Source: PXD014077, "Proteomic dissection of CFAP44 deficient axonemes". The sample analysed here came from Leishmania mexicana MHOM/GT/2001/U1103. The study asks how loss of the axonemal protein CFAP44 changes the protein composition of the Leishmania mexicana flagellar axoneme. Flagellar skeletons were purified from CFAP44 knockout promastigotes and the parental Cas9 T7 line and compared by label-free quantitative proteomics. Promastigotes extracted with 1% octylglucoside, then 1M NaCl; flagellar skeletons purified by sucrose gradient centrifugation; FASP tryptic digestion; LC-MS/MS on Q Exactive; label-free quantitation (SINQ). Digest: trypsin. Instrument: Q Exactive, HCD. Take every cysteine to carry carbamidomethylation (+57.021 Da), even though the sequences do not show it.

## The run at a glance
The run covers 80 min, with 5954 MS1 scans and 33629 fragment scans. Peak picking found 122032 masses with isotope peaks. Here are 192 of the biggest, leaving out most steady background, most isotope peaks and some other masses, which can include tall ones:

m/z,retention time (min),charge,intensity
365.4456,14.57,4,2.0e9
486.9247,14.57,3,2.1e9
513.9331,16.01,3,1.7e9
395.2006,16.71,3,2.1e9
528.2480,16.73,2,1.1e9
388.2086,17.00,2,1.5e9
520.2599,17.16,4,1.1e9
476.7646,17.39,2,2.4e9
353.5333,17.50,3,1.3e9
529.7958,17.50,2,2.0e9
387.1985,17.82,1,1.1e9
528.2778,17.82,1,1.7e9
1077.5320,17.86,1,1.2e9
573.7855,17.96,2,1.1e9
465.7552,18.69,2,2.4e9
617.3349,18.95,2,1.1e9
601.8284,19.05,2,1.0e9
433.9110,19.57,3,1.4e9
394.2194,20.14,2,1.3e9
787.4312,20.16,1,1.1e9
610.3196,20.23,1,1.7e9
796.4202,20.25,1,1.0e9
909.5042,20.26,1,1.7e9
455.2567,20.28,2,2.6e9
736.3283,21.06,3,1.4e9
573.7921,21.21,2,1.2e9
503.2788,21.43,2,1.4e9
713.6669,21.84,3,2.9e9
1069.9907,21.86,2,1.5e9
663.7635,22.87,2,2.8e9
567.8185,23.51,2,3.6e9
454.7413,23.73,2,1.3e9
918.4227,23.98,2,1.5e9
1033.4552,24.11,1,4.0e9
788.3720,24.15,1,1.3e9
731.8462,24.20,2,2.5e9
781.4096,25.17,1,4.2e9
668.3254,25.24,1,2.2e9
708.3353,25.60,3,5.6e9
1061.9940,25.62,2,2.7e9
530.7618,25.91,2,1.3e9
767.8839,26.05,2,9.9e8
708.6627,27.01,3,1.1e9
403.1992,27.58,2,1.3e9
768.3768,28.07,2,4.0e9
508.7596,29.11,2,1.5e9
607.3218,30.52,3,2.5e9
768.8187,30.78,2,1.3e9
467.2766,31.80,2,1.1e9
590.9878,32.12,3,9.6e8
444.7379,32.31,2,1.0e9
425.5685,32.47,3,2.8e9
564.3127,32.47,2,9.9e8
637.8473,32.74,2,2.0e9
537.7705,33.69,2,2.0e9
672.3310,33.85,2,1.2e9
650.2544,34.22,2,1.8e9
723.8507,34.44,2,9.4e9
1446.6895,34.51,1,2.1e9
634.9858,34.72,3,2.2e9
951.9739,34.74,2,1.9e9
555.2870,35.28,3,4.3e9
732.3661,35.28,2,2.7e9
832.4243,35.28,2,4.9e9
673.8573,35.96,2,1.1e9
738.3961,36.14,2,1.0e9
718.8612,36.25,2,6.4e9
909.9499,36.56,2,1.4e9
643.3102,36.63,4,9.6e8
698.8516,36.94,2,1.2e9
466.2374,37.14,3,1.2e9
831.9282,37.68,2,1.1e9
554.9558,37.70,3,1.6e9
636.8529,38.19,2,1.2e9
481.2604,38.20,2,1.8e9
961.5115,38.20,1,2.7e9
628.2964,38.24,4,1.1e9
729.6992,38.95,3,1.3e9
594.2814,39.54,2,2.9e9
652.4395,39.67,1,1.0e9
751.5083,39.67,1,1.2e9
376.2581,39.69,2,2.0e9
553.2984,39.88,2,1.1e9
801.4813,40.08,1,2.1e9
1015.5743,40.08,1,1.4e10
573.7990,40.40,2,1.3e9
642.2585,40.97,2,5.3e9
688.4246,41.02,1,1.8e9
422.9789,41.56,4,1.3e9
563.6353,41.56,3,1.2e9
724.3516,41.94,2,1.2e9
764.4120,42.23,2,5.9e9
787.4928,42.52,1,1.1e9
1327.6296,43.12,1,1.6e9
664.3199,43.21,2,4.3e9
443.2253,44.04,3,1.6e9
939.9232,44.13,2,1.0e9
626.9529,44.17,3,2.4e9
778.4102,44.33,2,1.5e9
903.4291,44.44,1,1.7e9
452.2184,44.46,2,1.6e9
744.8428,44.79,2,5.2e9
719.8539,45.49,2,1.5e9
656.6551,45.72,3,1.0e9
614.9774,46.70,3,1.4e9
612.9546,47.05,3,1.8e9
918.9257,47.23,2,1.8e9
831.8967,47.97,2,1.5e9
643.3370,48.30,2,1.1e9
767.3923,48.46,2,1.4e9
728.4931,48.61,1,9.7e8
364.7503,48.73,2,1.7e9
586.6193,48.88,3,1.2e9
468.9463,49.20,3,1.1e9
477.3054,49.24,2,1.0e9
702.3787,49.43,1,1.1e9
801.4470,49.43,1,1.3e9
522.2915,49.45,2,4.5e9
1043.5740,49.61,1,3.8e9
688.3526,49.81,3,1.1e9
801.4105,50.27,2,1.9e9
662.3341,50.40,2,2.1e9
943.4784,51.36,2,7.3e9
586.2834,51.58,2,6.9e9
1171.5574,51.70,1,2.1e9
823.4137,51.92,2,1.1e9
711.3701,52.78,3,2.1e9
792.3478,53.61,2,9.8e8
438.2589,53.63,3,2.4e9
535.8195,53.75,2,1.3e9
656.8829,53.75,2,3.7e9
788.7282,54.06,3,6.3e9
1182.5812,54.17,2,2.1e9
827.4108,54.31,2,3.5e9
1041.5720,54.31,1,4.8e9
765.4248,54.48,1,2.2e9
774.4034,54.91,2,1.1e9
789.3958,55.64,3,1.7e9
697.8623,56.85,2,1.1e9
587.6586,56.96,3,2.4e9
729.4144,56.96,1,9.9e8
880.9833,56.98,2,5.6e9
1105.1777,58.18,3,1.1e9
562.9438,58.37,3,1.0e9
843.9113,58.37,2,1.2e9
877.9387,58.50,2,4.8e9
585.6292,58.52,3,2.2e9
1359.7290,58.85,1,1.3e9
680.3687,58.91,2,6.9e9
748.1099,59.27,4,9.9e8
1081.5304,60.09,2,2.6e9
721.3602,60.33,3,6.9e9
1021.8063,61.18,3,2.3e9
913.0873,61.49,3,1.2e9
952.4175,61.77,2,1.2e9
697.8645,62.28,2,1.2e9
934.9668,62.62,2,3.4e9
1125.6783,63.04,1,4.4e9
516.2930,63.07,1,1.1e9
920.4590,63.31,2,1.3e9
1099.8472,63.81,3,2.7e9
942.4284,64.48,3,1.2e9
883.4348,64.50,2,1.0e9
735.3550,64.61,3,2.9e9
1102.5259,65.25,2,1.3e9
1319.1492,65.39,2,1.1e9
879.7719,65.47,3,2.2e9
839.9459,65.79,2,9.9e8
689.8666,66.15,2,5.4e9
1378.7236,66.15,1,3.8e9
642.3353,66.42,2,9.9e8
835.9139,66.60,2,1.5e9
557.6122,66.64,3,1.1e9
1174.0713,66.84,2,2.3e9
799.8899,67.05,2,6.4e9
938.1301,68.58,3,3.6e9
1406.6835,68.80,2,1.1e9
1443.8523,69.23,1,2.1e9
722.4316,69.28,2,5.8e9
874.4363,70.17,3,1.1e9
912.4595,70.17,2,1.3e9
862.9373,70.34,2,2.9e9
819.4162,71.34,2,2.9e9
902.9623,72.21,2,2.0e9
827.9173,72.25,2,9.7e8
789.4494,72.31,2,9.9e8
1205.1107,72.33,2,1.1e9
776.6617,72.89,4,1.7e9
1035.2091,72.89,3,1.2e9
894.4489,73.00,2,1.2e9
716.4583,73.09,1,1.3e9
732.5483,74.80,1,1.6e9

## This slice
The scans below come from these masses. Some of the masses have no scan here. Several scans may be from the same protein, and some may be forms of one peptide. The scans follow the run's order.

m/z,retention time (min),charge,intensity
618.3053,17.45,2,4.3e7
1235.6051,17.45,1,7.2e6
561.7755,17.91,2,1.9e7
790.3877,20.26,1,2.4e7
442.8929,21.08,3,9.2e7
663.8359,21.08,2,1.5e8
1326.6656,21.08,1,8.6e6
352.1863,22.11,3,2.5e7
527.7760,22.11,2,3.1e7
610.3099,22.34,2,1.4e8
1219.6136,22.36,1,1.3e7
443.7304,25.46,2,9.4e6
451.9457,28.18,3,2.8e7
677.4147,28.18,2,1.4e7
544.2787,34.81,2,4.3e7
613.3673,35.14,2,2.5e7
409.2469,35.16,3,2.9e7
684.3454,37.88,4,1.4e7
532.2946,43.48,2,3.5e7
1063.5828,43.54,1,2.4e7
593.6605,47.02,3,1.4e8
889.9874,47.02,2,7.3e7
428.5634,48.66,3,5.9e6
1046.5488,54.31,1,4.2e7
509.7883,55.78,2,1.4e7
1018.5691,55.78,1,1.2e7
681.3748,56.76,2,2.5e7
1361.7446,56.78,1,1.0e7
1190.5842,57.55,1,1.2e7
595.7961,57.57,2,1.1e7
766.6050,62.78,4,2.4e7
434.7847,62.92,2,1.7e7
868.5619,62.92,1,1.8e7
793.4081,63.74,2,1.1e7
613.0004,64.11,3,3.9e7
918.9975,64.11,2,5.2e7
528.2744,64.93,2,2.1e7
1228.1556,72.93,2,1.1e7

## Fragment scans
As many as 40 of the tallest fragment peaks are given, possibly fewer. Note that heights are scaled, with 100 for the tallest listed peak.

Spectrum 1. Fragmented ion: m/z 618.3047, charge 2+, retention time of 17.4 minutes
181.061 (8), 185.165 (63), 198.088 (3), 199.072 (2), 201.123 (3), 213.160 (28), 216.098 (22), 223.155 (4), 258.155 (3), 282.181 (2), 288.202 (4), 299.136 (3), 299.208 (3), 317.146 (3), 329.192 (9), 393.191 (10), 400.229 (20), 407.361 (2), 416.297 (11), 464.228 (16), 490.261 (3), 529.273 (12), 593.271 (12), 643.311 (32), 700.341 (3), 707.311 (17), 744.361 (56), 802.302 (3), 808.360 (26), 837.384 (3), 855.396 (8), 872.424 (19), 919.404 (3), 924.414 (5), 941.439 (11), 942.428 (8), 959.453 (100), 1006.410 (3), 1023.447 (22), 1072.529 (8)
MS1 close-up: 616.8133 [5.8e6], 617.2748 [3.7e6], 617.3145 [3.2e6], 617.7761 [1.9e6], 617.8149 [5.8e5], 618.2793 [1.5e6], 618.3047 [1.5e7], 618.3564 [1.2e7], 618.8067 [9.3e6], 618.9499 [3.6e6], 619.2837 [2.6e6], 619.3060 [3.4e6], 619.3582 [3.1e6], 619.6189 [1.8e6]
Identified fragments: 393.191 -> y3, 464.228 -> y4, 593.271 -> y5, 707.311 -> y6, 808.360 -> y7, 1023.447 -> y9, 213.160 -> b2, 258.155 -> y2-CH4SO, 329.192 -> y3-CH4SO, 400.229 -> y4-CH4SO, 529.273 -> y5-CH4SO, 643.311 -> y6-CH4SO, 744.361 -> y7-CH4SO, 872.424 -> y8-CH4SO, 959.453 -> y9-CH4SO, 1072.529 -> y10-CH4SO, 282.181 -> b3-H2O, 185.165 -> a2, 299.136 -> internal-SQT-H2O, 317.146 -> internal-SQT
Candidates: {"VLSQTNEAAM[Oxidation]R": "99%"}
Source protein: Mitochondrial carrier protein (LMXM_02_0670, E9AJM9)

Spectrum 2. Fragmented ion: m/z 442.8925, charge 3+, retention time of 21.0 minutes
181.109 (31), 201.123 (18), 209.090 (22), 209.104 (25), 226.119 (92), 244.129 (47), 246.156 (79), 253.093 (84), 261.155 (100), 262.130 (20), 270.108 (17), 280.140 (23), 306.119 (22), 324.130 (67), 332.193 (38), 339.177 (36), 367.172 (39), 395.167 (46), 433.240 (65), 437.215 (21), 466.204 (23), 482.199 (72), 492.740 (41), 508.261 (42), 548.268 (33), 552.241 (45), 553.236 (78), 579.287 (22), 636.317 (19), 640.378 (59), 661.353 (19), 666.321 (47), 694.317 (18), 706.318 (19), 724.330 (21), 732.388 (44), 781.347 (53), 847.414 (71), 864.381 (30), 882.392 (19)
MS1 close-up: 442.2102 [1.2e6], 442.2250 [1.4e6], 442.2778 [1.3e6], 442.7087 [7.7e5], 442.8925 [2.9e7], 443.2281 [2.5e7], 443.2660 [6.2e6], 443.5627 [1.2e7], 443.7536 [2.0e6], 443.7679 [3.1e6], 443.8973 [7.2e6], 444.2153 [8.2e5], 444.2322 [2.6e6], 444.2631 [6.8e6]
Identified fragments: 261.155 -> y2, 332.193 -> y3, 433.240 -> y4, 548.268 -> y5, 661.353 -> y6, 732.388 -> y7, 847.414 -> y8, 492.740 -> y9²⁺, 201.123 -> b2, 666.321 -> b7, 244.129 -> y2-NH3, 437.215 -> precursor-NH3³⁺, 280.140 -> internal-AAH, 324.130 -> internal-AHD, 367.172 -> internal-SAAH, 395.167 -> internal-AAHD
Candidates: {"LSAAHDALDTANK": "99%"}
Source protein: Putative 60S ribosomal protein L23a (LMXM_06_0570, E9AKT6)

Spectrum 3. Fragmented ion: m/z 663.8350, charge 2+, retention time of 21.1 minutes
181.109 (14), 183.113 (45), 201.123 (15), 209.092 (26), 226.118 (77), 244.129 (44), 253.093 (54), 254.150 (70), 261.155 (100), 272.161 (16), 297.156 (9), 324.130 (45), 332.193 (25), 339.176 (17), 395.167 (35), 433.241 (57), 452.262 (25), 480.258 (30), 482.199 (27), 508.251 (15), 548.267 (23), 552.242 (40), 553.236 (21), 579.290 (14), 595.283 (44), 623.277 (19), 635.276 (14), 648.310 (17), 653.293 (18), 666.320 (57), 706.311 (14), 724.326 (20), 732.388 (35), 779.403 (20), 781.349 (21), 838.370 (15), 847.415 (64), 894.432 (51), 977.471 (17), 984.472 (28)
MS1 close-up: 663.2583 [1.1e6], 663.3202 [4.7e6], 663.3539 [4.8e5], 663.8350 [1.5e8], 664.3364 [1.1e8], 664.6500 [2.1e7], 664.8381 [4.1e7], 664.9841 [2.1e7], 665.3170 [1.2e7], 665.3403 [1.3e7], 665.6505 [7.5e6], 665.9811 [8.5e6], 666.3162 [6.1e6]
The same neutral mass as scan 2, in a different charge state and at about the same time. Shared peaks include scan 2's b2, b7, y2, y3, y4, y5, y7 and y8.
Identified fragments: 261.155 -> y2, 332.193 -> y3, 433.241 -> y4, 548.267 -> y5, 732.388 -> y7, 847.415 -> y8, 984.472 -> y9, 201.123 -> b2, 272.161 -> b3, 480.258 -> b5, 595.283 -> b6, 666.320 -> b7, 779.403 -> b8, 894.432 -> b9, 244.129 -> y2-NH3, 183.113 -> b2-H2O, 254.150 -> b3-H2O, 648.310 -> b7-H2O, 977.471 -> b10-H2O, 452.262 -> a5, 253.093 -> internal-HD, 324.130 -> internal-AHD, 395.167 -> internal-AAHD
Candidates: {"LSAAHDALDTANK": "99%"}
Source protein: Putative 60S ribosomal protein L23a (LMXM_06_0570, E9AKT6)

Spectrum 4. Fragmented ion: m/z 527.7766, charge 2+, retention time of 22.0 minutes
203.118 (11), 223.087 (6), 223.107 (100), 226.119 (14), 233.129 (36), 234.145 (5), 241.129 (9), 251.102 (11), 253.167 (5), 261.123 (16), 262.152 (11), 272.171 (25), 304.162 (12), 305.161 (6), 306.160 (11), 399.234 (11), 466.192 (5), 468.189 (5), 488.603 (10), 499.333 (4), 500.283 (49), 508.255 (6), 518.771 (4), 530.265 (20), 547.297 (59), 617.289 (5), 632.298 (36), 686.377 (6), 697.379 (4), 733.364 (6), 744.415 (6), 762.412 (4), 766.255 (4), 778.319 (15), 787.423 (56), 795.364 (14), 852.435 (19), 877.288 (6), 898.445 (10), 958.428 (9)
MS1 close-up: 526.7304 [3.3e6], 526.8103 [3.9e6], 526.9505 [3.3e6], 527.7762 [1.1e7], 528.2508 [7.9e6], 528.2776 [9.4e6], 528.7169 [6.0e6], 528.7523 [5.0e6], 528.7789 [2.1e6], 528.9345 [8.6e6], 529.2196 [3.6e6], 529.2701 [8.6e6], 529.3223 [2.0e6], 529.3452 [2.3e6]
Identified fragments: 547.297 -> y4, 251.102 -> b2, 508.255 -> b4, 733.364 -> b6, 305.161 -> y2-NH3, 530.265 -> y4-NH3, 686.377 -> y5-NH3, 787.423 -> y6-NH3, 223.107 -> a2, 518.771 -> precursor-H2O²⁺, 226.119 -> internal-PQ
Candidates: {"SYTRPQFR": "90%"}
Source protein: Putative 60S ribosomal protein L23a (LMXM_06_0570, E9AKT6)

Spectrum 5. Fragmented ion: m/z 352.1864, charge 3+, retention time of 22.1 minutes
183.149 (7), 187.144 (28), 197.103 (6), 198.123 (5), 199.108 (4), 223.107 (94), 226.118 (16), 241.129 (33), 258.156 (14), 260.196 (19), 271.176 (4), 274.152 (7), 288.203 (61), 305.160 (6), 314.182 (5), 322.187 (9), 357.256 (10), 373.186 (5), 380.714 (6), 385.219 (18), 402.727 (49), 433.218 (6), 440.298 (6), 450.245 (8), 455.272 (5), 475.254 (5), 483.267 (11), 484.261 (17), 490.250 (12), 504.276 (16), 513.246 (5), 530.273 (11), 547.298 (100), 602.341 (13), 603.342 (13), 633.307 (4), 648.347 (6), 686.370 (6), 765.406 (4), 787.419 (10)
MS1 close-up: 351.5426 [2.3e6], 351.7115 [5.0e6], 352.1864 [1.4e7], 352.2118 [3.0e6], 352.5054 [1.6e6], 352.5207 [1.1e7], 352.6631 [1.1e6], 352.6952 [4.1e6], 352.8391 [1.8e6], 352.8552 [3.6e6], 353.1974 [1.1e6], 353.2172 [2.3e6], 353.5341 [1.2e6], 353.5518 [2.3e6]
Identified fragments: 322.187 -> y2, 450.245 -> y3, 547.298 -> y4, 274.152 -> y4²⁺, 402.727 -> y6²⁺, 484.261 -> y7²⁺, 305.160 -> y2-NH3, 433.218 -> y3-NH3, 530.273 -> y4-NH3, 686.370 -> y5-NH3, 787.419 -> y6-NH3, 475.254 -> y7-H2O²⁺, 223.107 -> a2, 198.123 -> internal-PQ-CO, 226.118 -> internal-PQ, 258.156 -> internal-TR, 373.186 -> internal-PQF, 483.267 -> internal-TRPQ
Candidates: {"SYTRPQFR": "99%"}
Source protein: Putative 60S ribosomal protein L23a (LMXM_06_0570, E9AKT6)

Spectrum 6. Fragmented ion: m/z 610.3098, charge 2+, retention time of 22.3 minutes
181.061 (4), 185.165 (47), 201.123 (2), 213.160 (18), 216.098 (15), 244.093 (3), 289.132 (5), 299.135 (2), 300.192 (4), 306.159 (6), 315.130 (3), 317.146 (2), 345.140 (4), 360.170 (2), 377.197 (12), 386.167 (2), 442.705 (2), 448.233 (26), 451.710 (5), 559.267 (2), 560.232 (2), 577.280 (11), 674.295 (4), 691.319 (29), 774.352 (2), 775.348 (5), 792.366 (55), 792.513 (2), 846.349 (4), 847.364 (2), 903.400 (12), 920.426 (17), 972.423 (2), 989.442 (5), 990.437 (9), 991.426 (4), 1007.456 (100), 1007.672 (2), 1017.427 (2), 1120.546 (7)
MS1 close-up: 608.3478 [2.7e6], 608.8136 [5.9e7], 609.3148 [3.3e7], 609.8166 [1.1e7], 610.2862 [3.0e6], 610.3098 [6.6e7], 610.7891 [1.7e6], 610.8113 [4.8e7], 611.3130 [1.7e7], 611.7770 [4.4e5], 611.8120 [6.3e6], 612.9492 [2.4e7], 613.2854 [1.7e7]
Relative to scan 1, this peptide measures about 15.99 Da lighter. Shared peaks include scan 1's b2. Shifted by that mass: that scan's y3 to 377.197, y4 to 448.233, y5 to 577.280, y6 to 691.319, y7 to 792.366.
Identified fragments: 306.159 -> y2, 377.197 -> y3, 448.233 -> y4, 577.280 -> y5, 691.319 -> y6, 792.366 -> y7, 920.426 -> y8, 1007.456 -> y9, 1120.546 -> y10, 213.160 -> b2, 300.192 -> b3, 289.132 -> y2-NH3, 360.170 -> y3-NH3, 559.267 -> y5-H2O, 674.295 -> y6-NH3, 774.352 -> y7-H2O, 775.348 -> y7-NH3, 903.400 -> y8-NH3, 451.710 -> y8-H2O²⁺, 989.442 -> y9-H2O, 990.437 -> y9-NH3, 185.165 -> a2, 201.123 -> internal-LS, 216.098 -> internal-SQ, 244.093 -> internal-NE, 299.135 -> internal-SQT-H2O, 315.130 -> internal-NEA, 317.146 -> internal-SQT, 345.140 -> internal-TNE, 386.167 -> internal-NEAA
Candidates: {"VLSQTNEAAMR": "99%"}
Source protein: Mitochondrial carrier protein (LMXM_02_0670, E9AJM9)

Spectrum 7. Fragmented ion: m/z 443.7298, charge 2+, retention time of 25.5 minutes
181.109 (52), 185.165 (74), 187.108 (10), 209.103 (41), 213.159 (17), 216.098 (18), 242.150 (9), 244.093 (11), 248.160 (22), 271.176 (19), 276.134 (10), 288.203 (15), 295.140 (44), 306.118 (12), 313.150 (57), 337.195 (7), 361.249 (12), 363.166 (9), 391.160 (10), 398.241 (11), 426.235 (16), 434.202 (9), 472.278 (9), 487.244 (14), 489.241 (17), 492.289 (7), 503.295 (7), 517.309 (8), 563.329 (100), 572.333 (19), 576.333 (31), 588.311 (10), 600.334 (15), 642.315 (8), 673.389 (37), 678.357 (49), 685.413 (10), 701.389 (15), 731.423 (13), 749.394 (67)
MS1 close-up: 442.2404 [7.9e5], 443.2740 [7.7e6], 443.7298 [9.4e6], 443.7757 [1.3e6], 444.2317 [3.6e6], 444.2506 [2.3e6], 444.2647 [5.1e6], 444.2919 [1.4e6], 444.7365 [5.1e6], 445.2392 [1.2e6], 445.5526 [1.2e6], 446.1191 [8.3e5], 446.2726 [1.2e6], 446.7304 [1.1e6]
Identified fragments: 288.203 -> y2, 492.289 -> y4, 563.329 -> y5, 678.357 -> y6, 749.394 -> y7, 209.103 -> b2, 271.176 -> y2-NH3, 306.118 -> b3-H2O, 181.109 -> a2, 244.093 -> internal-DAG, 276.134 -> internal-AGF, 391.160 -> internal-DAGF
Candidates: {"HADAGFLR": "99%"}
Source protein: Mitochondrial carrier protein (LMXM_02_0670, E9AJM9)

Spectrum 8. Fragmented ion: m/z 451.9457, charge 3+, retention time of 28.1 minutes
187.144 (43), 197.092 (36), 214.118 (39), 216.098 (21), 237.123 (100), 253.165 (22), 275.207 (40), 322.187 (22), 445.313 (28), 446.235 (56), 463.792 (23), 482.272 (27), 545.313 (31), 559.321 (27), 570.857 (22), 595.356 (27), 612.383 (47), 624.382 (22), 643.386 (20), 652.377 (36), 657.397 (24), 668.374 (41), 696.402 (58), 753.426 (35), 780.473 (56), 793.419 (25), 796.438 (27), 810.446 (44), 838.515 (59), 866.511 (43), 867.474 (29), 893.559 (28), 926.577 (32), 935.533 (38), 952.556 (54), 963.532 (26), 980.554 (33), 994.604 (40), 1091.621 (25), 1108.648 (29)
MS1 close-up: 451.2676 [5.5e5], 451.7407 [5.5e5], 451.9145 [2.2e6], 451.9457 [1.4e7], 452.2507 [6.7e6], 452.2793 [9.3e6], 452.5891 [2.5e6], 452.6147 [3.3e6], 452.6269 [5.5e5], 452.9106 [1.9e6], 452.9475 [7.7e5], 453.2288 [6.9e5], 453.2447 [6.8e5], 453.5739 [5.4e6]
Identified fragments: 275.207 -> y2, 445.313 -> y4, 657.397 -> y6, 926.577 -> y8, 463.792 -> y8²⁺, 570.857 -> y10²⁺, 214.118 -> b2, 197.092 -> b2-NH3, 595.356 -> b11-H2O²⁺
Candidates: {"VNTLIRPDGLKK": "90%"}
Source protein: Putative 60S ribosomal protein L23a (LMXM_06_0570, E9AKT6)

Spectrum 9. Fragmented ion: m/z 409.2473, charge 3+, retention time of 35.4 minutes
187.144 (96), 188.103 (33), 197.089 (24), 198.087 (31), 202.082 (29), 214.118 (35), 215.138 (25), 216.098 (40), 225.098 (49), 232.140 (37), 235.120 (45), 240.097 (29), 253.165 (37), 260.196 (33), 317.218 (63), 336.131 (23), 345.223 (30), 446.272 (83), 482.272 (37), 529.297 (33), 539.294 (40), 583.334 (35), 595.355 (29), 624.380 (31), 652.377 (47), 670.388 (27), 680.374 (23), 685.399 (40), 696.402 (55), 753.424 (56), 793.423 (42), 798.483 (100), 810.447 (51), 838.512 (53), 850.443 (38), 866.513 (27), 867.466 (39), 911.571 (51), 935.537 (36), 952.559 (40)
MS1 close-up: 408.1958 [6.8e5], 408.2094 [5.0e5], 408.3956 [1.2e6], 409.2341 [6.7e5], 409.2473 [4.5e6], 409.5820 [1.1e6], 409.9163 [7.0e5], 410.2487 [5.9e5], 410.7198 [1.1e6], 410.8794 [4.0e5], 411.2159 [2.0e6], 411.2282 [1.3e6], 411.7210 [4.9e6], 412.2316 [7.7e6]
Compared with scan 8, this peptide measures about 128.10 Da lighter. The peaks in common include scan 8's b2. Shifted by that mass: scan 8's y4 to 317.218 (y3 here), y6 to 529.297 (y5 here), y8 to 798.483 (y7 here).
Identified fragments: 260.196 -> y2, 317.218 -> y3, 529.297 -> y5, 685.399 -> y6, 798.483 -> y7, 911.571 -> y8, 214.118 -> b2, 197.089 -> b2-NH3, 482.272 -> internal-IRPD
Candidates: {"VNTLIRPDGLK": "99%"}
Source protein: Putative 60S ribosomal protein L23a (LMXM_06_0570, E9AKT6)

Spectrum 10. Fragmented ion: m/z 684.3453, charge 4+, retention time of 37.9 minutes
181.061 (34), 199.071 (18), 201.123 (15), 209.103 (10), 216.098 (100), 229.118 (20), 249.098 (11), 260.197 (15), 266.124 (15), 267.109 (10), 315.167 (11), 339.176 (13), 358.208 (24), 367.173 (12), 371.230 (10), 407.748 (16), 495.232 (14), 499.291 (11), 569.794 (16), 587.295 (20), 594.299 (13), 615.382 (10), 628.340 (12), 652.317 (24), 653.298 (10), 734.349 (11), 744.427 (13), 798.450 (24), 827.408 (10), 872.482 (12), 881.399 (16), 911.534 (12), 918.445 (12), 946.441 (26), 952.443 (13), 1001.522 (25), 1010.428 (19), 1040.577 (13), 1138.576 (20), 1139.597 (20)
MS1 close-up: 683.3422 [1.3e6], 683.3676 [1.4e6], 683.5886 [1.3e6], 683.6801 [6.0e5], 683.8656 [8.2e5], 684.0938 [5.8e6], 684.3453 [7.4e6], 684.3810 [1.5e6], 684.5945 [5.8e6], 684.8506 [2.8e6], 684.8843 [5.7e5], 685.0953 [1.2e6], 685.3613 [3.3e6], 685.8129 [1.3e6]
Identified fragments: none
Candidates: none found

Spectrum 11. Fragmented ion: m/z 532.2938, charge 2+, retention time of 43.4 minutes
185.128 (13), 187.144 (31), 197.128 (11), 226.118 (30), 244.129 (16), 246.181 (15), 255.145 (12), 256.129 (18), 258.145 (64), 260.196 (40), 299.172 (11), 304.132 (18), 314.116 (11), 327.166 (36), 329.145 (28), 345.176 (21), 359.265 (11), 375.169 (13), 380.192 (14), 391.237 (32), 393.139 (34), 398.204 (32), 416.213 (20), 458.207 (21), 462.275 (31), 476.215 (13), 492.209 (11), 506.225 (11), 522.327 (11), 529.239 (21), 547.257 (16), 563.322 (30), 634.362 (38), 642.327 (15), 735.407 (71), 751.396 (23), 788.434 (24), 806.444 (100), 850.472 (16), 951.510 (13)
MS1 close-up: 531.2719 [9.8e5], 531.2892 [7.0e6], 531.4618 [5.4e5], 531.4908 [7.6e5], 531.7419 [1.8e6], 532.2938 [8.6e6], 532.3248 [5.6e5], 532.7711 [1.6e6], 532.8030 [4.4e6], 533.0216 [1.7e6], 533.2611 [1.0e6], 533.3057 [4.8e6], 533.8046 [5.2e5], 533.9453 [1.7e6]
Identified fragments: 260.196 -> y2, 391.237 -> y3, 462.275 -> y4, 563.322 -> y5, 634.362 -> y6, 735.407 -> y7, 806.444 -> y8, 258.145 -> b3, 788.434 -> y8-H2O, 185.128 -> internal-IA, 226.118 -> internal-ATA-H2O, 244.129 -> internal-ATA, 304.132 -> internal-TAM, 345.176 -> internal-ATAT, 375.169 -> internal-ATAM
Candidates: {"SGIATATAMLK": "99%"}
Source protein: Mitochondrial carrier protein (LMXM_02_0670, E9AJM9)

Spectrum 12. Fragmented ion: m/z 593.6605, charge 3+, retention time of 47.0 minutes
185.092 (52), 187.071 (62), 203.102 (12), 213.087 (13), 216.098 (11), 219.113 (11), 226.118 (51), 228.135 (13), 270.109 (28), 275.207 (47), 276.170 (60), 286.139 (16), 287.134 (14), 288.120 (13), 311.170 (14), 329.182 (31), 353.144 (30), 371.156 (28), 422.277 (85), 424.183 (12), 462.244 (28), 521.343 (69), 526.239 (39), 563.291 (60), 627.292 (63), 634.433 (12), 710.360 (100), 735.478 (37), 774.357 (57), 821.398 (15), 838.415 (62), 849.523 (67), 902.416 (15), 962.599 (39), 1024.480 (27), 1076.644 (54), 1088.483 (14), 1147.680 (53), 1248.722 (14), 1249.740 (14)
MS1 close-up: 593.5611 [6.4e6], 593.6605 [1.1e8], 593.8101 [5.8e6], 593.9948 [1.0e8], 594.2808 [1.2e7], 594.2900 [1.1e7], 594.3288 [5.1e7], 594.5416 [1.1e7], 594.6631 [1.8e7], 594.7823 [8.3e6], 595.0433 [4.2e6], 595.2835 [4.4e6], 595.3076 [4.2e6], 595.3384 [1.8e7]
Identified fragments: 275.207 -> y2, 422.277 -> y3, 521.343 -> y4, 634.433 -> y5, 735.478 -> y6, 849.523 -> y7, 962.599 -> y8, 1076.644 -> y9, 1147.680 -> y10, 1248.722 -> y11, 226.118 -> b3-H2O, 270.109 -> internal-GET-H2O, 287.134 -> internal-TAN, 288.120 -> internal-GET, 311.170 -> internal-LNT-H2O, 329.182 -> internal-LNT
Candidates: {"GSVGETTANLNTIVFKK": "99%"}
Source protein: Mitochondrial carrier protein (LMXM_02_0670, E9AJM9)
Looks chimeric with: VGEQFTGM[Oxidation]FR, charge 2, m/z 594.28; its peaks: 286.139 -> b3, 627.292 -> y5, 774.357 -> y6, 902.416 -> y7, 1088.483 -> y9

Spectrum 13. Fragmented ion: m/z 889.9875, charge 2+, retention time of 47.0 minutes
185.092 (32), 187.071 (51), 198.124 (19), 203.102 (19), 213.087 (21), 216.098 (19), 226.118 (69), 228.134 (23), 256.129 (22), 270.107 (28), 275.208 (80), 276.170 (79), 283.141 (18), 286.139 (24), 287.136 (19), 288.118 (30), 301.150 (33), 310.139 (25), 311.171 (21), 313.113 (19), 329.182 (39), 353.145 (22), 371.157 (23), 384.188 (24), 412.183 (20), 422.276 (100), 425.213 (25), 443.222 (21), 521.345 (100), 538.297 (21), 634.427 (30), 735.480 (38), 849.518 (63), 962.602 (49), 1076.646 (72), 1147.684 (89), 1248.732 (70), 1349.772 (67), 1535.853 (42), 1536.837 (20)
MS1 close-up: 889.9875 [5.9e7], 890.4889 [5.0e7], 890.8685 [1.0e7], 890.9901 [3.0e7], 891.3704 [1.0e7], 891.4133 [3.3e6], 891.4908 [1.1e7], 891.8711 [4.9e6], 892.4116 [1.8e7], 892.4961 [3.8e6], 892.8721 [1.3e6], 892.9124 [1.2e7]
Same neutral mass as scan 12, in a different charge state and at about the same time. Recurring here: that scan's y4, y5, y6, y7, y8, y9, y10 and y11.
Identified fragments: 275.208 -> y2, 422.276 -> y3, 521.345 -> y4, 634.427 -> y5, 735.480 -> y6, 849.518 -> y7, 962.602 -> y8, 1076.646 -> y9, 1147.684 -> y10, 1248.732 -> y11, 1349.772 -> y12, 1535.853 -> y14, 301.150 -> b4, 226.118 -> b3-H2O, 283.141 -> b4-H2O, 412.183 -> b5-H2O, 185.092 -> internal-TT-H2O, 187.071 -> internal-GE, 203.102 -> internal-TT, 216.098 -> internal-NT, 228.134 -> internal-NL, 270.107 -> internal-GET-H2O, 276.170 -> internal-FK, 286.139 -> internal-VGE, 287.136 -> internal-TAN, 288.118 -> internal-GET, 311.171 -> internal-LNT-H2O, 329.182 -> internal-LNT, 443.222 -> internal-NLNT
Candidates: {"GSVGETTANLNTIVFKK": "99%"}
Source protein: Mitochondrial carrier protein (LMXM_02_0670, E9AJM9)

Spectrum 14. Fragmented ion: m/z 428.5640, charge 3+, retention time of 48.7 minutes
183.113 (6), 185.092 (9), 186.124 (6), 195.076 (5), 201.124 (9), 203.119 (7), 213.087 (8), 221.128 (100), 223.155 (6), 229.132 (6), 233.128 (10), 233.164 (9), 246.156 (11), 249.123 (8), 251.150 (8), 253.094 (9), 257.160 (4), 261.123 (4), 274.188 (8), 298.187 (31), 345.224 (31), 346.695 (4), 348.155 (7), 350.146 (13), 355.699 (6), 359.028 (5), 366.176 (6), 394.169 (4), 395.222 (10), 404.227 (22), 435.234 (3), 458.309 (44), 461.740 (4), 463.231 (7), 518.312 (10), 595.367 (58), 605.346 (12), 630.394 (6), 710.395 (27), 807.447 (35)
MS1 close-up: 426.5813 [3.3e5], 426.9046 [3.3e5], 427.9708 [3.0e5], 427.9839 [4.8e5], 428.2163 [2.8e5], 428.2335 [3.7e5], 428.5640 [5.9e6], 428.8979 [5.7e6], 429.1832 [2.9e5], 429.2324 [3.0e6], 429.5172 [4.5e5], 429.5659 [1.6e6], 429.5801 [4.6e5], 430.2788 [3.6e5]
Identified fragments: 246.156 -> y2, 345.224 -> y3, 458.309 -> y4, 595.367 -> y5, 298.187 -> y5²⁺, 710.395 -> y6, 355.699 -> y6²⁺, 807.447 -> y7, 404.227 -> y7²⁺, 461.740 -> y8²⁺, 249.123 -> b2, 229.132 -> y2-NH3, 346.695 -> y6-H2O²⁺, 395.222 -> y7-H2O²⁺, 221.128 -> a2, 185.092 -> internal-DP-CO, 213.087 -> internal-DP, 223.155 -> internal-HL-CO, 251.150 -> internal-HL, 253.094 -> internal-DH, 350.146 -> internal-PDH, 366.176 -> internal-DHL, 463.231 -> internal-PDHL
Candidates: {"TFLDPDHLVAR": "99%"}
Source protein: Uncharacterized protein (LMXM_36_1500, E9ASS0)

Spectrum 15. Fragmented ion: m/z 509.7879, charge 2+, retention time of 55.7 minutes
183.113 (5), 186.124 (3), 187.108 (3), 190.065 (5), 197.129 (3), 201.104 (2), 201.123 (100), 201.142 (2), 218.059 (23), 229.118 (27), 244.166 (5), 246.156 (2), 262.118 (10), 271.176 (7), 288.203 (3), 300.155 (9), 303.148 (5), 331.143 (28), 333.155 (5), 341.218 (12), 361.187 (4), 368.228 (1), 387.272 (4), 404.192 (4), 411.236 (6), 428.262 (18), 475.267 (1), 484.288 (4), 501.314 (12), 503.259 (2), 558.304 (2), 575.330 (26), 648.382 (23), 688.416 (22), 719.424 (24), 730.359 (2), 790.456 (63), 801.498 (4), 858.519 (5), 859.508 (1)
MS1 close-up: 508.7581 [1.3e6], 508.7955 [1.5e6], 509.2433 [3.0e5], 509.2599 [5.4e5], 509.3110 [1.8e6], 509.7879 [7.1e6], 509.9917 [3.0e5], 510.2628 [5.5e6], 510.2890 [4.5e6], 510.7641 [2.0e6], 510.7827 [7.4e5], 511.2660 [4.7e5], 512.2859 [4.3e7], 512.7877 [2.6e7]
Identified fragments: 288.203 -> y2, 387.272 -> y3, 501.314 -> y4, 648.382 -> y5, 719.424 -> y6, 790.456 -> y7, 229.118 -> b2, 300.155 -> b3, 271.176 -> y2-NH3, 484.288 -> y4-NH3, 201.123 -> a2, 262.118 -> internal-FN, 333.155 -> internal-AFN, 361.187 -> internal-FNV, 404.192 -> internal-AAFN
Candidates: {"DIAAFNVIR": "99%"}
Source protein: Putative 60S ribosomal protein L23a (LMXM_06_0570, E9AKT6)
Looks chimeric with: CGLIFPVGR, charge 2, m/z 509.78; its peaks: 218.059 -> b2, 331.143 -> b3, 428.262 -> y4, 575.330 -> y5, 688.416 -> y6, 801.498 -> y7, 858.519 -> y8

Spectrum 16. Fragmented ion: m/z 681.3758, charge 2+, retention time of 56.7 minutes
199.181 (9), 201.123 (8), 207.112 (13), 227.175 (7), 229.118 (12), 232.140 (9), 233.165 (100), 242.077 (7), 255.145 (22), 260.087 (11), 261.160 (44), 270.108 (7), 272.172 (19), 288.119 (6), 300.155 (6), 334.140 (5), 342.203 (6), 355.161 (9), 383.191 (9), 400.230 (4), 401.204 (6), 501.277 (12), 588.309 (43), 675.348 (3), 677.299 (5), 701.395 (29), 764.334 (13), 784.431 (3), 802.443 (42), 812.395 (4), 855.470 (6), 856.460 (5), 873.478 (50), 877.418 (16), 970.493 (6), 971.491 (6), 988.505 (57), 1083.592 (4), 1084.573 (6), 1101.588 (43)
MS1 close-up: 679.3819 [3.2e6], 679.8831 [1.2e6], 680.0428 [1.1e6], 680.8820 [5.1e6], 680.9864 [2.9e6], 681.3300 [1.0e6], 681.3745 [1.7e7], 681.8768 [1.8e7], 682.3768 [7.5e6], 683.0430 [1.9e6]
Identified fragments: 802.443 -> y7, 873.478 -> y8, 988.505 -> y9, 1101.588 -> y10, 261.160 -> b2, 400.230 -> y3-H2O, 784.431 -> y7-H2O, 855.470 -> y8-H2O, 856.460 -> y8-NH3, 970.493 -> y9-H2O, 1083.592 -> b10-NH3, 233.165 -> a2, 201.123 -> internal-LD-CO, 229.118 -> internal-LD, 300.155 -> internal-LDA, 971.491 -> y9-H2O M+1
Candidates: {"LFLDAEAALRDK": "90%"}
Source protein: Flagellar attachment zone protein 1 conserved domain-containing protein (LMXM_33_2530, E9B544)
Looks chimeric with: DGSLIISGWSDGR, charge 2, m/z 681.84; its peaks: 232.140 -> y2, 260.087 -> b3, 677.299 -> y6, 764.334 -> y7, 877.418 -> y8

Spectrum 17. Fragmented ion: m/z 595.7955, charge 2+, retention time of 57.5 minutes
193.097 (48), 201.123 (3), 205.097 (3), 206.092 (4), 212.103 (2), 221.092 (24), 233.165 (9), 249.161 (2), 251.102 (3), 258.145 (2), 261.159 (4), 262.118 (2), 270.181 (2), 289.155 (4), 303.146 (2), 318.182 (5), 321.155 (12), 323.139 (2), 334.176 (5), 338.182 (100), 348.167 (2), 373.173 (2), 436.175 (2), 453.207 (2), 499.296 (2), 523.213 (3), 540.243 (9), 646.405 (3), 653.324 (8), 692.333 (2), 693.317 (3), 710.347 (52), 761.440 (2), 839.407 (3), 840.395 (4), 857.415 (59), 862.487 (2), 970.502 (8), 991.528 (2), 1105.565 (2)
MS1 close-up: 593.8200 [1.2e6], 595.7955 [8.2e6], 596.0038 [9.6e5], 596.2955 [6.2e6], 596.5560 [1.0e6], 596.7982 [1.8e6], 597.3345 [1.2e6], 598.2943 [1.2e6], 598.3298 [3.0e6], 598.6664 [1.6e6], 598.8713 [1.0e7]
Identified fragments: 338.182 -> y2, 453.207 -> y3, 540.243 -> y4, 653.324 -> y5, 710.347 -> y6, 857.415 -> y7, 970.502 -> y8, 221.092 -> b2, 334.176 -> b3, 321.155 -> y2-NH3, 523.213 -> y4-NH3, 692.333 -> y6-H2O, 693.317 -> y6-NH3, 839.407 -> y7-H2O, 840.395 -> y7-NH3, 193.097 -> a2, 201.123 -> internal-LS, 205.097 -> internal-FG, 233.165 -> internal-IF-CO, 258.145 -> internal-GLS, 261.159 -> internal-IF, 318.182 -> internal-IFG, 373.173 -> internal-GLSD
Candidates: {"GYIFGLSDYR": "99%"}
Source protein: Mitochondrial carrier protein (LMXM_02_0670, E9AJM9)

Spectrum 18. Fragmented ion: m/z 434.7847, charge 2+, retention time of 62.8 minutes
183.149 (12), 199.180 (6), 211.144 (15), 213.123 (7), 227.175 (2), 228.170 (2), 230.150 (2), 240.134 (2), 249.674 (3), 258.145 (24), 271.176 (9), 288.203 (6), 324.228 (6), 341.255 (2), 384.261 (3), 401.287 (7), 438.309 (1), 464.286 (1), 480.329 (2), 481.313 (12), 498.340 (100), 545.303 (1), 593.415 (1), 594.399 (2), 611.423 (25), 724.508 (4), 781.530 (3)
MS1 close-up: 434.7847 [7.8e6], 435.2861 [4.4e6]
Identified fragments: 288.203 -> y2, 401.287 -> y3, 498.340 -> y4, 249.674 -> y4²⁺, 611.423 -> y5, 724.508 -> y6, 781.530 -> y7, 258.145 -> b3, 271.176 -> y2-NH3, 384.261 -> y3-NH3, 480.329 -> y4-H2O, 481.313 -> y4-NH3, 594.399 -> y5-NH3, 240.134 -> b3-H2O, 230.150 -> a3, 183.149 -> internal-LP-CO, 199.180 -> internal-LL-CO, 211.144 -> internal-LP, 227.175 -> internal-LL, 324.228 -> internal-LLP
Candidates: {"SGLLPLLR": "99%"}
Source protein: Mitochondrial carrier protein (LMXM_02_0670, E9AJM9)

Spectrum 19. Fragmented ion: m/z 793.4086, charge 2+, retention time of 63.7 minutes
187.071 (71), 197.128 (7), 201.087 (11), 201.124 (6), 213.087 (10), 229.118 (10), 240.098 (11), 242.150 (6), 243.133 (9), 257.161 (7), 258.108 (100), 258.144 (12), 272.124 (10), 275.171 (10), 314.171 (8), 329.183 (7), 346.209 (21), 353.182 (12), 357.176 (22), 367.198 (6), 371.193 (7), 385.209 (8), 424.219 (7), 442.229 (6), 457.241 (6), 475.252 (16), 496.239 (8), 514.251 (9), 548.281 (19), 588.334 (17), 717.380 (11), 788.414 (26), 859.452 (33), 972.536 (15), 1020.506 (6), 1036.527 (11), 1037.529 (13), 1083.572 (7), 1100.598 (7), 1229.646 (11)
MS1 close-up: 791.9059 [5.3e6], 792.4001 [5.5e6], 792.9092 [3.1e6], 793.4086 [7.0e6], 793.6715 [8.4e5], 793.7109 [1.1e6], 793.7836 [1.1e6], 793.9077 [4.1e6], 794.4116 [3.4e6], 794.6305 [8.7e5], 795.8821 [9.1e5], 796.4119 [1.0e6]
Identified fragments: 275.171 -> y2, 346.209 -> y3, 475.252 -> y4, 588.334 -> y5, 717.380 -> y6, 788.414 -> y7, 859.452 -> y8, 972.536 -> y9, 1100.598 -> y10, 1229.646 -> y11, 187.071 -> b2, 258.108 -> b3, 357.176 -> b4, 257.161 -> y2-H2O, 258.144 -> y2-NH3, 329.183 -> y3-NH3, 457.241 -> y4-H2O, 1083.572 -> y10-NH3, 240.098 -> b3-H2O, 201.087 -> internal-AE, 201.124 -> internal-VE-CO, 229.118 -> internal-VE, 242.150 -> internal-QL, 243.133 -> internal-EL, 272.124 -> internal-AAE, 314.171 -> internal-AEL, 353.182 -> internal-EQL-H2O, 371.193 -> internal-EQL, 385.209 -> internal-LAAE, 442.229 -> internal-EQLA
Candidates: {"DAAVEQLAAELEAQK": "99%"}
Source protein: Flagellar attachment zone protein 1 conserved domain-containing protein (LMXM_33_2530, E9B544)

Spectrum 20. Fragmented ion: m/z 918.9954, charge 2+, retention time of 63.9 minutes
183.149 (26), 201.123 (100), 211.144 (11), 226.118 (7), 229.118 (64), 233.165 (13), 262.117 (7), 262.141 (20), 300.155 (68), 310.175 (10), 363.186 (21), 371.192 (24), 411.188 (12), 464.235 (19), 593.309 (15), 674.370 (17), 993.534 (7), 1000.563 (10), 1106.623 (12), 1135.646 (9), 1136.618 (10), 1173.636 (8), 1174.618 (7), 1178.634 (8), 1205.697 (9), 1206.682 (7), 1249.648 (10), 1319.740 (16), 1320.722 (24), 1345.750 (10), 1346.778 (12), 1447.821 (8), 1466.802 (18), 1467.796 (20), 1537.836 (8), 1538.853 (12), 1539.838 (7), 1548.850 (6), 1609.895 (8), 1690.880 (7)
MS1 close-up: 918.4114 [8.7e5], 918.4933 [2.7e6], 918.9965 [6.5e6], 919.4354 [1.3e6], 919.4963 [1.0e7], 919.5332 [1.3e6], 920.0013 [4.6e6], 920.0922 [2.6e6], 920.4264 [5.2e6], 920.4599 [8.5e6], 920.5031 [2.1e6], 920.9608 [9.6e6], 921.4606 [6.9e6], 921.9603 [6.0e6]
Compared with scan 15, this peptide measures about 818.42 Da heavier. The peaks in common include scan 15's b2 and b3. Shifted by that mass: scan 15's y2 to 1106.623 (y9 here), y3 to 1205.697 (y10 here), y4 to 1319.740 (y11 here), y5 to 1466.802 (y12 here), y6 to 1537.836 (y13 here).
Identified fragments: 262.141 -> y2, 363.186 -> y3, 464.235 -> y4, 674.370 -> y6, 993.534 -> y8, 1106.623 -> y9, 1205.697 -> y10, 1319.740 -> y11, 1466.802 -> y12, 1537.836 -> y13, 229.118 -> b2, 300.155 -> b3, 371.192 -> b4, 1000.563 -> b9, 1690.880 -> b15, 201.123 -> a2, 183.149 -> internal-PL-CO, 211.144 -> internal-PL, 262.117 -> internal-FN, 1467.796 -> y12 M+1
Candidates: {"DIAAFNVIRYPLTTDK": "99%"}
Source protein: Putative 60S ribosomal protein L23a (LMXM_06_0570, E9AKT6)

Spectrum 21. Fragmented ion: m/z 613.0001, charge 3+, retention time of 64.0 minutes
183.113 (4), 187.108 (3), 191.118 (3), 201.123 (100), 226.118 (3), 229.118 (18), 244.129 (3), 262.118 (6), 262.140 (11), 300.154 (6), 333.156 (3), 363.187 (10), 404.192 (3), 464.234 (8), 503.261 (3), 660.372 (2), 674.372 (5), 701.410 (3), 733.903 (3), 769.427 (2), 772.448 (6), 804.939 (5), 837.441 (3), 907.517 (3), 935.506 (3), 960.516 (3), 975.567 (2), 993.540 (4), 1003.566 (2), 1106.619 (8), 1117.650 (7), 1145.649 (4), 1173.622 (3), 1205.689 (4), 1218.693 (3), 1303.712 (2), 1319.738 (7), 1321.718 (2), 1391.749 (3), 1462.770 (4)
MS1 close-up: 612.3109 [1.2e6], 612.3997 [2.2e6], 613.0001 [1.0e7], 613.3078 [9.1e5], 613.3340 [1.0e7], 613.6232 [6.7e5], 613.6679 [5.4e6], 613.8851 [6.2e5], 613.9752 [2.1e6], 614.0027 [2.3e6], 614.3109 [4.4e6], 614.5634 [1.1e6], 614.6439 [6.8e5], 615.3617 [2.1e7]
The same neutral mass as scan 20, in a different charge state and at about the same time. Recurring here: scan 20's y2, y3, y4, y6, y8, y9, y10 and y11.
Identified fragments: 262.140 -> y2, 363.187 -> y3, 464.234 -> y4, 674.372 -> y6, 837.441 -> y7, 993.540 -> y8, 1106.619 -> y9, 1205.689 -> y10, 1319.738 -> y11, 660.372 -> y11²⁺, 733.903 -> y12²⁺, 769.427 -> y13²⁺, 804.939 -> y14²⁺, 229.118 -> b2, 300.154 -> b3, 244.129 -> y2-H2O, 201.123 -> a2, 262.118 -> internal-FN, 333.156 -> internal-AFN, 404.192 -> internal-AAFN
Candidates: {"DIAAFNVIRYPLTTDK": "99%"}
Source protein: Putative 60S ribosomal protein L23a (LMXM_06_0570, E9AKT6)

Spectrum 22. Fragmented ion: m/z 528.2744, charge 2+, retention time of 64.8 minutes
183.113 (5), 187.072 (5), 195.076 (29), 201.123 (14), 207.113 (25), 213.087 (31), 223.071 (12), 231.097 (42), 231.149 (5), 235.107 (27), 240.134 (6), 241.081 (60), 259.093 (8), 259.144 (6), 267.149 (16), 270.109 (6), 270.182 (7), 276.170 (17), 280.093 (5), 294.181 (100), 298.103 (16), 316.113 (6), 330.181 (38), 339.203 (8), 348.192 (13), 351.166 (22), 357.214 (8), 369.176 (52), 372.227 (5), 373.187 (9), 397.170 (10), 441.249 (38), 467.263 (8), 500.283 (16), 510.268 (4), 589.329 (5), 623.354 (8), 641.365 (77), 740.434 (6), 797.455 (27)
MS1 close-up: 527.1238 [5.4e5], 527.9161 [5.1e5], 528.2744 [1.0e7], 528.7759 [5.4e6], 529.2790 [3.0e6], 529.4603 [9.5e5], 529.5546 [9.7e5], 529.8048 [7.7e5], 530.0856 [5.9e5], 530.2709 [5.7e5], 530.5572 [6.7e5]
Identified fragments: 294.181 -> y2, 441.249 -> y3, 641.365 -> y5, 740.434 -> y6, 797.455 -> y7, 259.093 -> b2, 316.113 -> b3, 276.170 -> y2-H2O, 510.268 -> y4-H2O, 623.354 -> y5-H2O, 241.081 -> b2-H2O, 298.103 -> b3-H2O, 397.170 -> b4-H2O, 231.097 -> a2, 183.113 -> internal-LS-H2O, 187.072 -> internal-EG, 201.123 -> internal-LS, 207.113 -> internal-SF-CO, 235.107 -> internal-SF, 270.182 -> internal-GVL, 330.181 -> internal-LSF-H2O, 348.192 -> internal-LSF, 357.214 -> internal-GVLS
Candidates: {"EEGVLSFFK": "99%"}
Source protein: Mitochondrial carrier protein (LMXM_02_0670, E9AJM9)

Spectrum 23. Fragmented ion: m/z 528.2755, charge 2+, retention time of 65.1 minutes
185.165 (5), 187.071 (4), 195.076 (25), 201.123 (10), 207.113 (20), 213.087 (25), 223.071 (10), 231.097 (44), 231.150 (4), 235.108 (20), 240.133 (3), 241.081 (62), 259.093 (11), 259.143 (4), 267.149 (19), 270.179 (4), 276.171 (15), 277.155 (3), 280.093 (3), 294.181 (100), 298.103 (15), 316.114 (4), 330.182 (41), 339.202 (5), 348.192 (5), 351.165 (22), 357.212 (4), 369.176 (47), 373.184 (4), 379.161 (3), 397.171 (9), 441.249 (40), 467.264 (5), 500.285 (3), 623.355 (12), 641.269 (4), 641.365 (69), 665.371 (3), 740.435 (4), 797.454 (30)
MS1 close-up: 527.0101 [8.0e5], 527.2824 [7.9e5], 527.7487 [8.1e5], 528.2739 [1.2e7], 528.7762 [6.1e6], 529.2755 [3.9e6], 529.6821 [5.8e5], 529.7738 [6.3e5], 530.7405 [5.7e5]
The same precursor as scan 22 and at about the same time. The peaks in common include scan 22's b2, b3, y2, y3, y5, y6 and y7.
Identified fragments: 294.181 -> y2, 441.249 -> y3, 641.365 -> y5, 740.435 -> y6, 797.454 -> y7, 259.093 -> b2, 316.114 -> b3, 276.171 -> y2-H2O, 277.155 -> y2-NH3, 623.355 -> y5-H2O, 241.081 -> b2-H2O, 298.103 -> b3-H2O, 397.171 -> b4-H2O, 231.097 -> a2, 187.071 -> internal-EG, 201.123 -> internal-LS, 207.113 -> internal-SF-CO, 235.108 -> internal-SF, 270.179 -> internal-GVL, 330.182 -> internal-LSF-H2O, 348.192 -> internal-LSF, 357.212 -> internal-GVLS
Candidates: {"EEGVLSFFK": "99%"}
Source protein: Mitochondrial carrier protein (LMXM_02_0670, E9AJM9)

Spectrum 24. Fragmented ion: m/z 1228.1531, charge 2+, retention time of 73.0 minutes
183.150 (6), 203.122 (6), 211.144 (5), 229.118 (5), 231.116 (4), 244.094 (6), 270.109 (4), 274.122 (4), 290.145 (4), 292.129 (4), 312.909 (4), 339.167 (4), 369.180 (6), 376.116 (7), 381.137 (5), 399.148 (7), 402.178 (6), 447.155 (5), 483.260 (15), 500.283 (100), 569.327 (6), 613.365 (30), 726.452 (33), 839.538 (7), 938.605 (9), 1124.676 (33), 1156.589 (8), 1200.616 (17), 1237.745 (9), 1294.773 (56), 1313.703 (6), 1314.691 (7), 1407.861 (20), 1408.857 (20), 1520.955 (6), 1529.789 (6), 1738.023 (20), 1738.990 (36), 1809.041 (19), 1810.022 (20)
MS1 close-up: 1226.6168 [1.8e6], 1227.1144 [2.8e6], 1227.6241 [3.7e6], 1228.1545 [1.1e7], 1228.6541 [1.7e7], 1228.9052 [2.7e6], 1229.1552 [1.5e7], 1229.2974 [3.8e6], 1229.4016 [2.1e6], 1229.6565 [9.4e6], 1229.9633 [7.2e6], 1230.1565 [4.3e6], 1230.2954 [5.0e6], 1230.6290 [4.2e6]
Identified fragments: 290.145 -> y2, 500.283 -> y4, 613.365 -> y5, 726.452 -> y6, 839.538 -> y7, 938.605 -> y8, 1124.676 -> y10, 1237.745 -> y11, 1294.773 -> y12, 1407.861 -> y13, 1520.955 -> y14, 1738.023 -> y16, 1809.041 -> y17, 231.116 -> b2, 483.260 -> y4-NH3, 203.122 -> a2, 183.150 -> internal-LP-CO, 211.144 -> internal-LP, 229.118 -> internal-EV, 274.122 -> internal-CL, 376.116 -> internal-MED, 402.178 -> internal-AGCL, 447.155 -> internal-MEDA, 1408.857 -> y13 M+1
Candidates: {"VMEDATAGCLIGLGEVILLPLDR": "99%"}
Source protein: Mitochondrial carrier protein (LMXM_02_0670, E9AJM9)

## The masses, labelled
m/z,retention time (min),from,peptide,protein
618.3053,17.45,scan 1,VLSQTNEAAM[Oxidation]R,Mitochondrial carrier protein (E9AJM9)
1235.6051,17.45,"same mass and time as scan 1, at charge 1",VLSQTNEAAM[Oxidation]R,Mitochondrial carrier protein (E9AJM9)
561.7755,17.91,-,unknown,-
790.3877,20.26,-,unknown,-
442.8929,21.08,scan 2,LSAAHDALDTANK,Putative 60S ribosomal protein L23a (E9AKT6)
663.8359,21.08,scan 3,LSAAHDALDTANK,Putative 60S ribosomal protein L23a (E9AKT6)
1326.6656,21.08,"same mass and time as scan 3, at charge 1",LSAAHDALDTANK,Putative 60S ribosomal protein L23a (E9AKT6)
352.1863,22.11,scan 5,SYTRPQFR,Putative 60S ribosomal protein L23a (E9AKT6)
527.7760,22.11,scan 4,SYTRPQFR,Putative 60S ribosomal protein L23a (E9AKT6)
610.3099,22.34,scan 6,VLSQTNEAAMR,Mitochondrial carrier protein (E9AJM9)
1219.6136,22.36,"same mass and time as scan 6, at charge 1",VLSQTNEAAMR,Mitochondrial carrier protein (E9AJM9)
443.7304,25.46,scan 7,HADAGFLR,Mitochondrial carrier protein (E9AJM9)
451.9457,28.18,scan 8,VNTLIRPDGLKK,Putative 60S ribosomal protein L23a (E9AKT6)
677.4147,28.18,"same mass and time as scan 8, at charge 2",VNTLIRPDGLKK,Putative 60S ribosomal protein L23a (E9AKT6)
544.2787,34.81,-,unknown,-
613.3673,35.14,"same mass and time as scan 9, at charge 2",VNTLIRPDGLK,Putative 60S ribosomal protein L23a (E9AKT6)
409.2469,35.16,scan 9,VNTLIRPDGLK,Putative 60S ribosomal protein L23a (E9AKT6)
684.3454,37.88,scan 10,unknown,-
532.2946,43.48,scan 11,SGIATATAMLK,Mitochondrial carrier protein (E9AJM9)
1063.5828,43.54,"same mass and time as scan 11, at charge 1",SGIATATAMLK,Mitochondrial carrier protein (E9AJM9)
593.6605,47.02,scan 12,GSVGETTANLNTIVFKK,Mitochondrial carrier protein (E9AJM9)
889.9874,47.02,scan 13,GSVGETTANLNTIVFKK,Mitochondrial carrier protein (E9AJM9)
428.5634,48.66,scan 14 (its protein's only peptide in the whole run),TFLDPDHLVAR,Uncharacterized protein (E9ASS0) (rests on one peptide)
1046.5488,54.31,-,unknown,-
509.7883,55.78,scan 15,DIAAFNVIR,Putative 60S ribosomal protein L23a (E9AKT6)
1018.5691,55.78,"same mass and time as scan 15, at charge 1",DIAAFNVIR,Putative 60S ribosomal protein L23a (E9AKT6)
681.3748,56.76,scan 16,LFLDAEAALRDK,Flagellar attachment zone protein 1 conserved domain-containing protein (E9B544)
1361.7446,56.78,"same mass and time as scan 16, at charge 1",LFLDAEAALRDK,Flagellar attachment zone protein 1 conserved domain-containing protein (E9B544)
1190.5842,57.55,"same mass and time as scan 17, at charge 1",GYIFGLSDYR,Mitochondrial carrier protein (E9AJM9)
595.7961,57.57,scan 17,GYIFGLSDYR,Mitochondrial carrier protein (E9AJM9)
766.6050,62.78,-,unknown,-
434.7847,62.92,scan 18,SGLLPLLR,Mitochondrial carrier protein (E9AJM9)
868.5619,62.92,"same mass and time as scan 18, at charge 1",SGLLPLLR,Mitochondrial carrier protein (E9AJM9)
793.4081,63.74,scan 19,DAAVEQLAAELEAQK,Flagellar attachment zone protein 1 conserved domain-containing protein (E9B544)
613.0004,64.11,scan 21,DIAAFNVIRYPLTTDK,Putative 60S ribosomal protein L23a (E9AKT6)
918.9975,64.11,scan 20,DIAAFNVIRYPLTTDK,Putative 60S ribosomal protein L23a (E9AKT6)
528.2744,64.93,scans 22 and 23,EEGVLSFFK,Mitochondrial carrier protein (E9AJM9)
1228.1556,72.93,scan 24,VMEDATAGCLIGLGEVILLPLDR,Mitochondrial carrier protein (E9AJM9)

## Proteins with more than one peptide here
- Scans 1, 6, 7, 11, 12, 13, 17, 18, 22, 23 and 24: 8 peptides of Mitochondrial carrier protein (LMXM_02_0670, E9AJM9). These scans cover residues 57-81, 133-155, 158-176, 210-219 and 261-280 of its 313 residues.
- Scans 2, 3, 4, 5, 8, 9, 15, 20 and 21: 6 peptides of Putative 60S ribosomal protein L23a (LMXM_06_0570, E9AKT6). These scans cover residues 29-36, 59-74, 113-124 and 129-141 of its 145 residues.
- Scans 16 and 19: 2 peptides of Flagellar attachment zone protein 1 conserved domain-containing protein (LMXM_33_2530, E9B544). These scans cover residues 663-677 and 2077-2088 of its 2269 residues.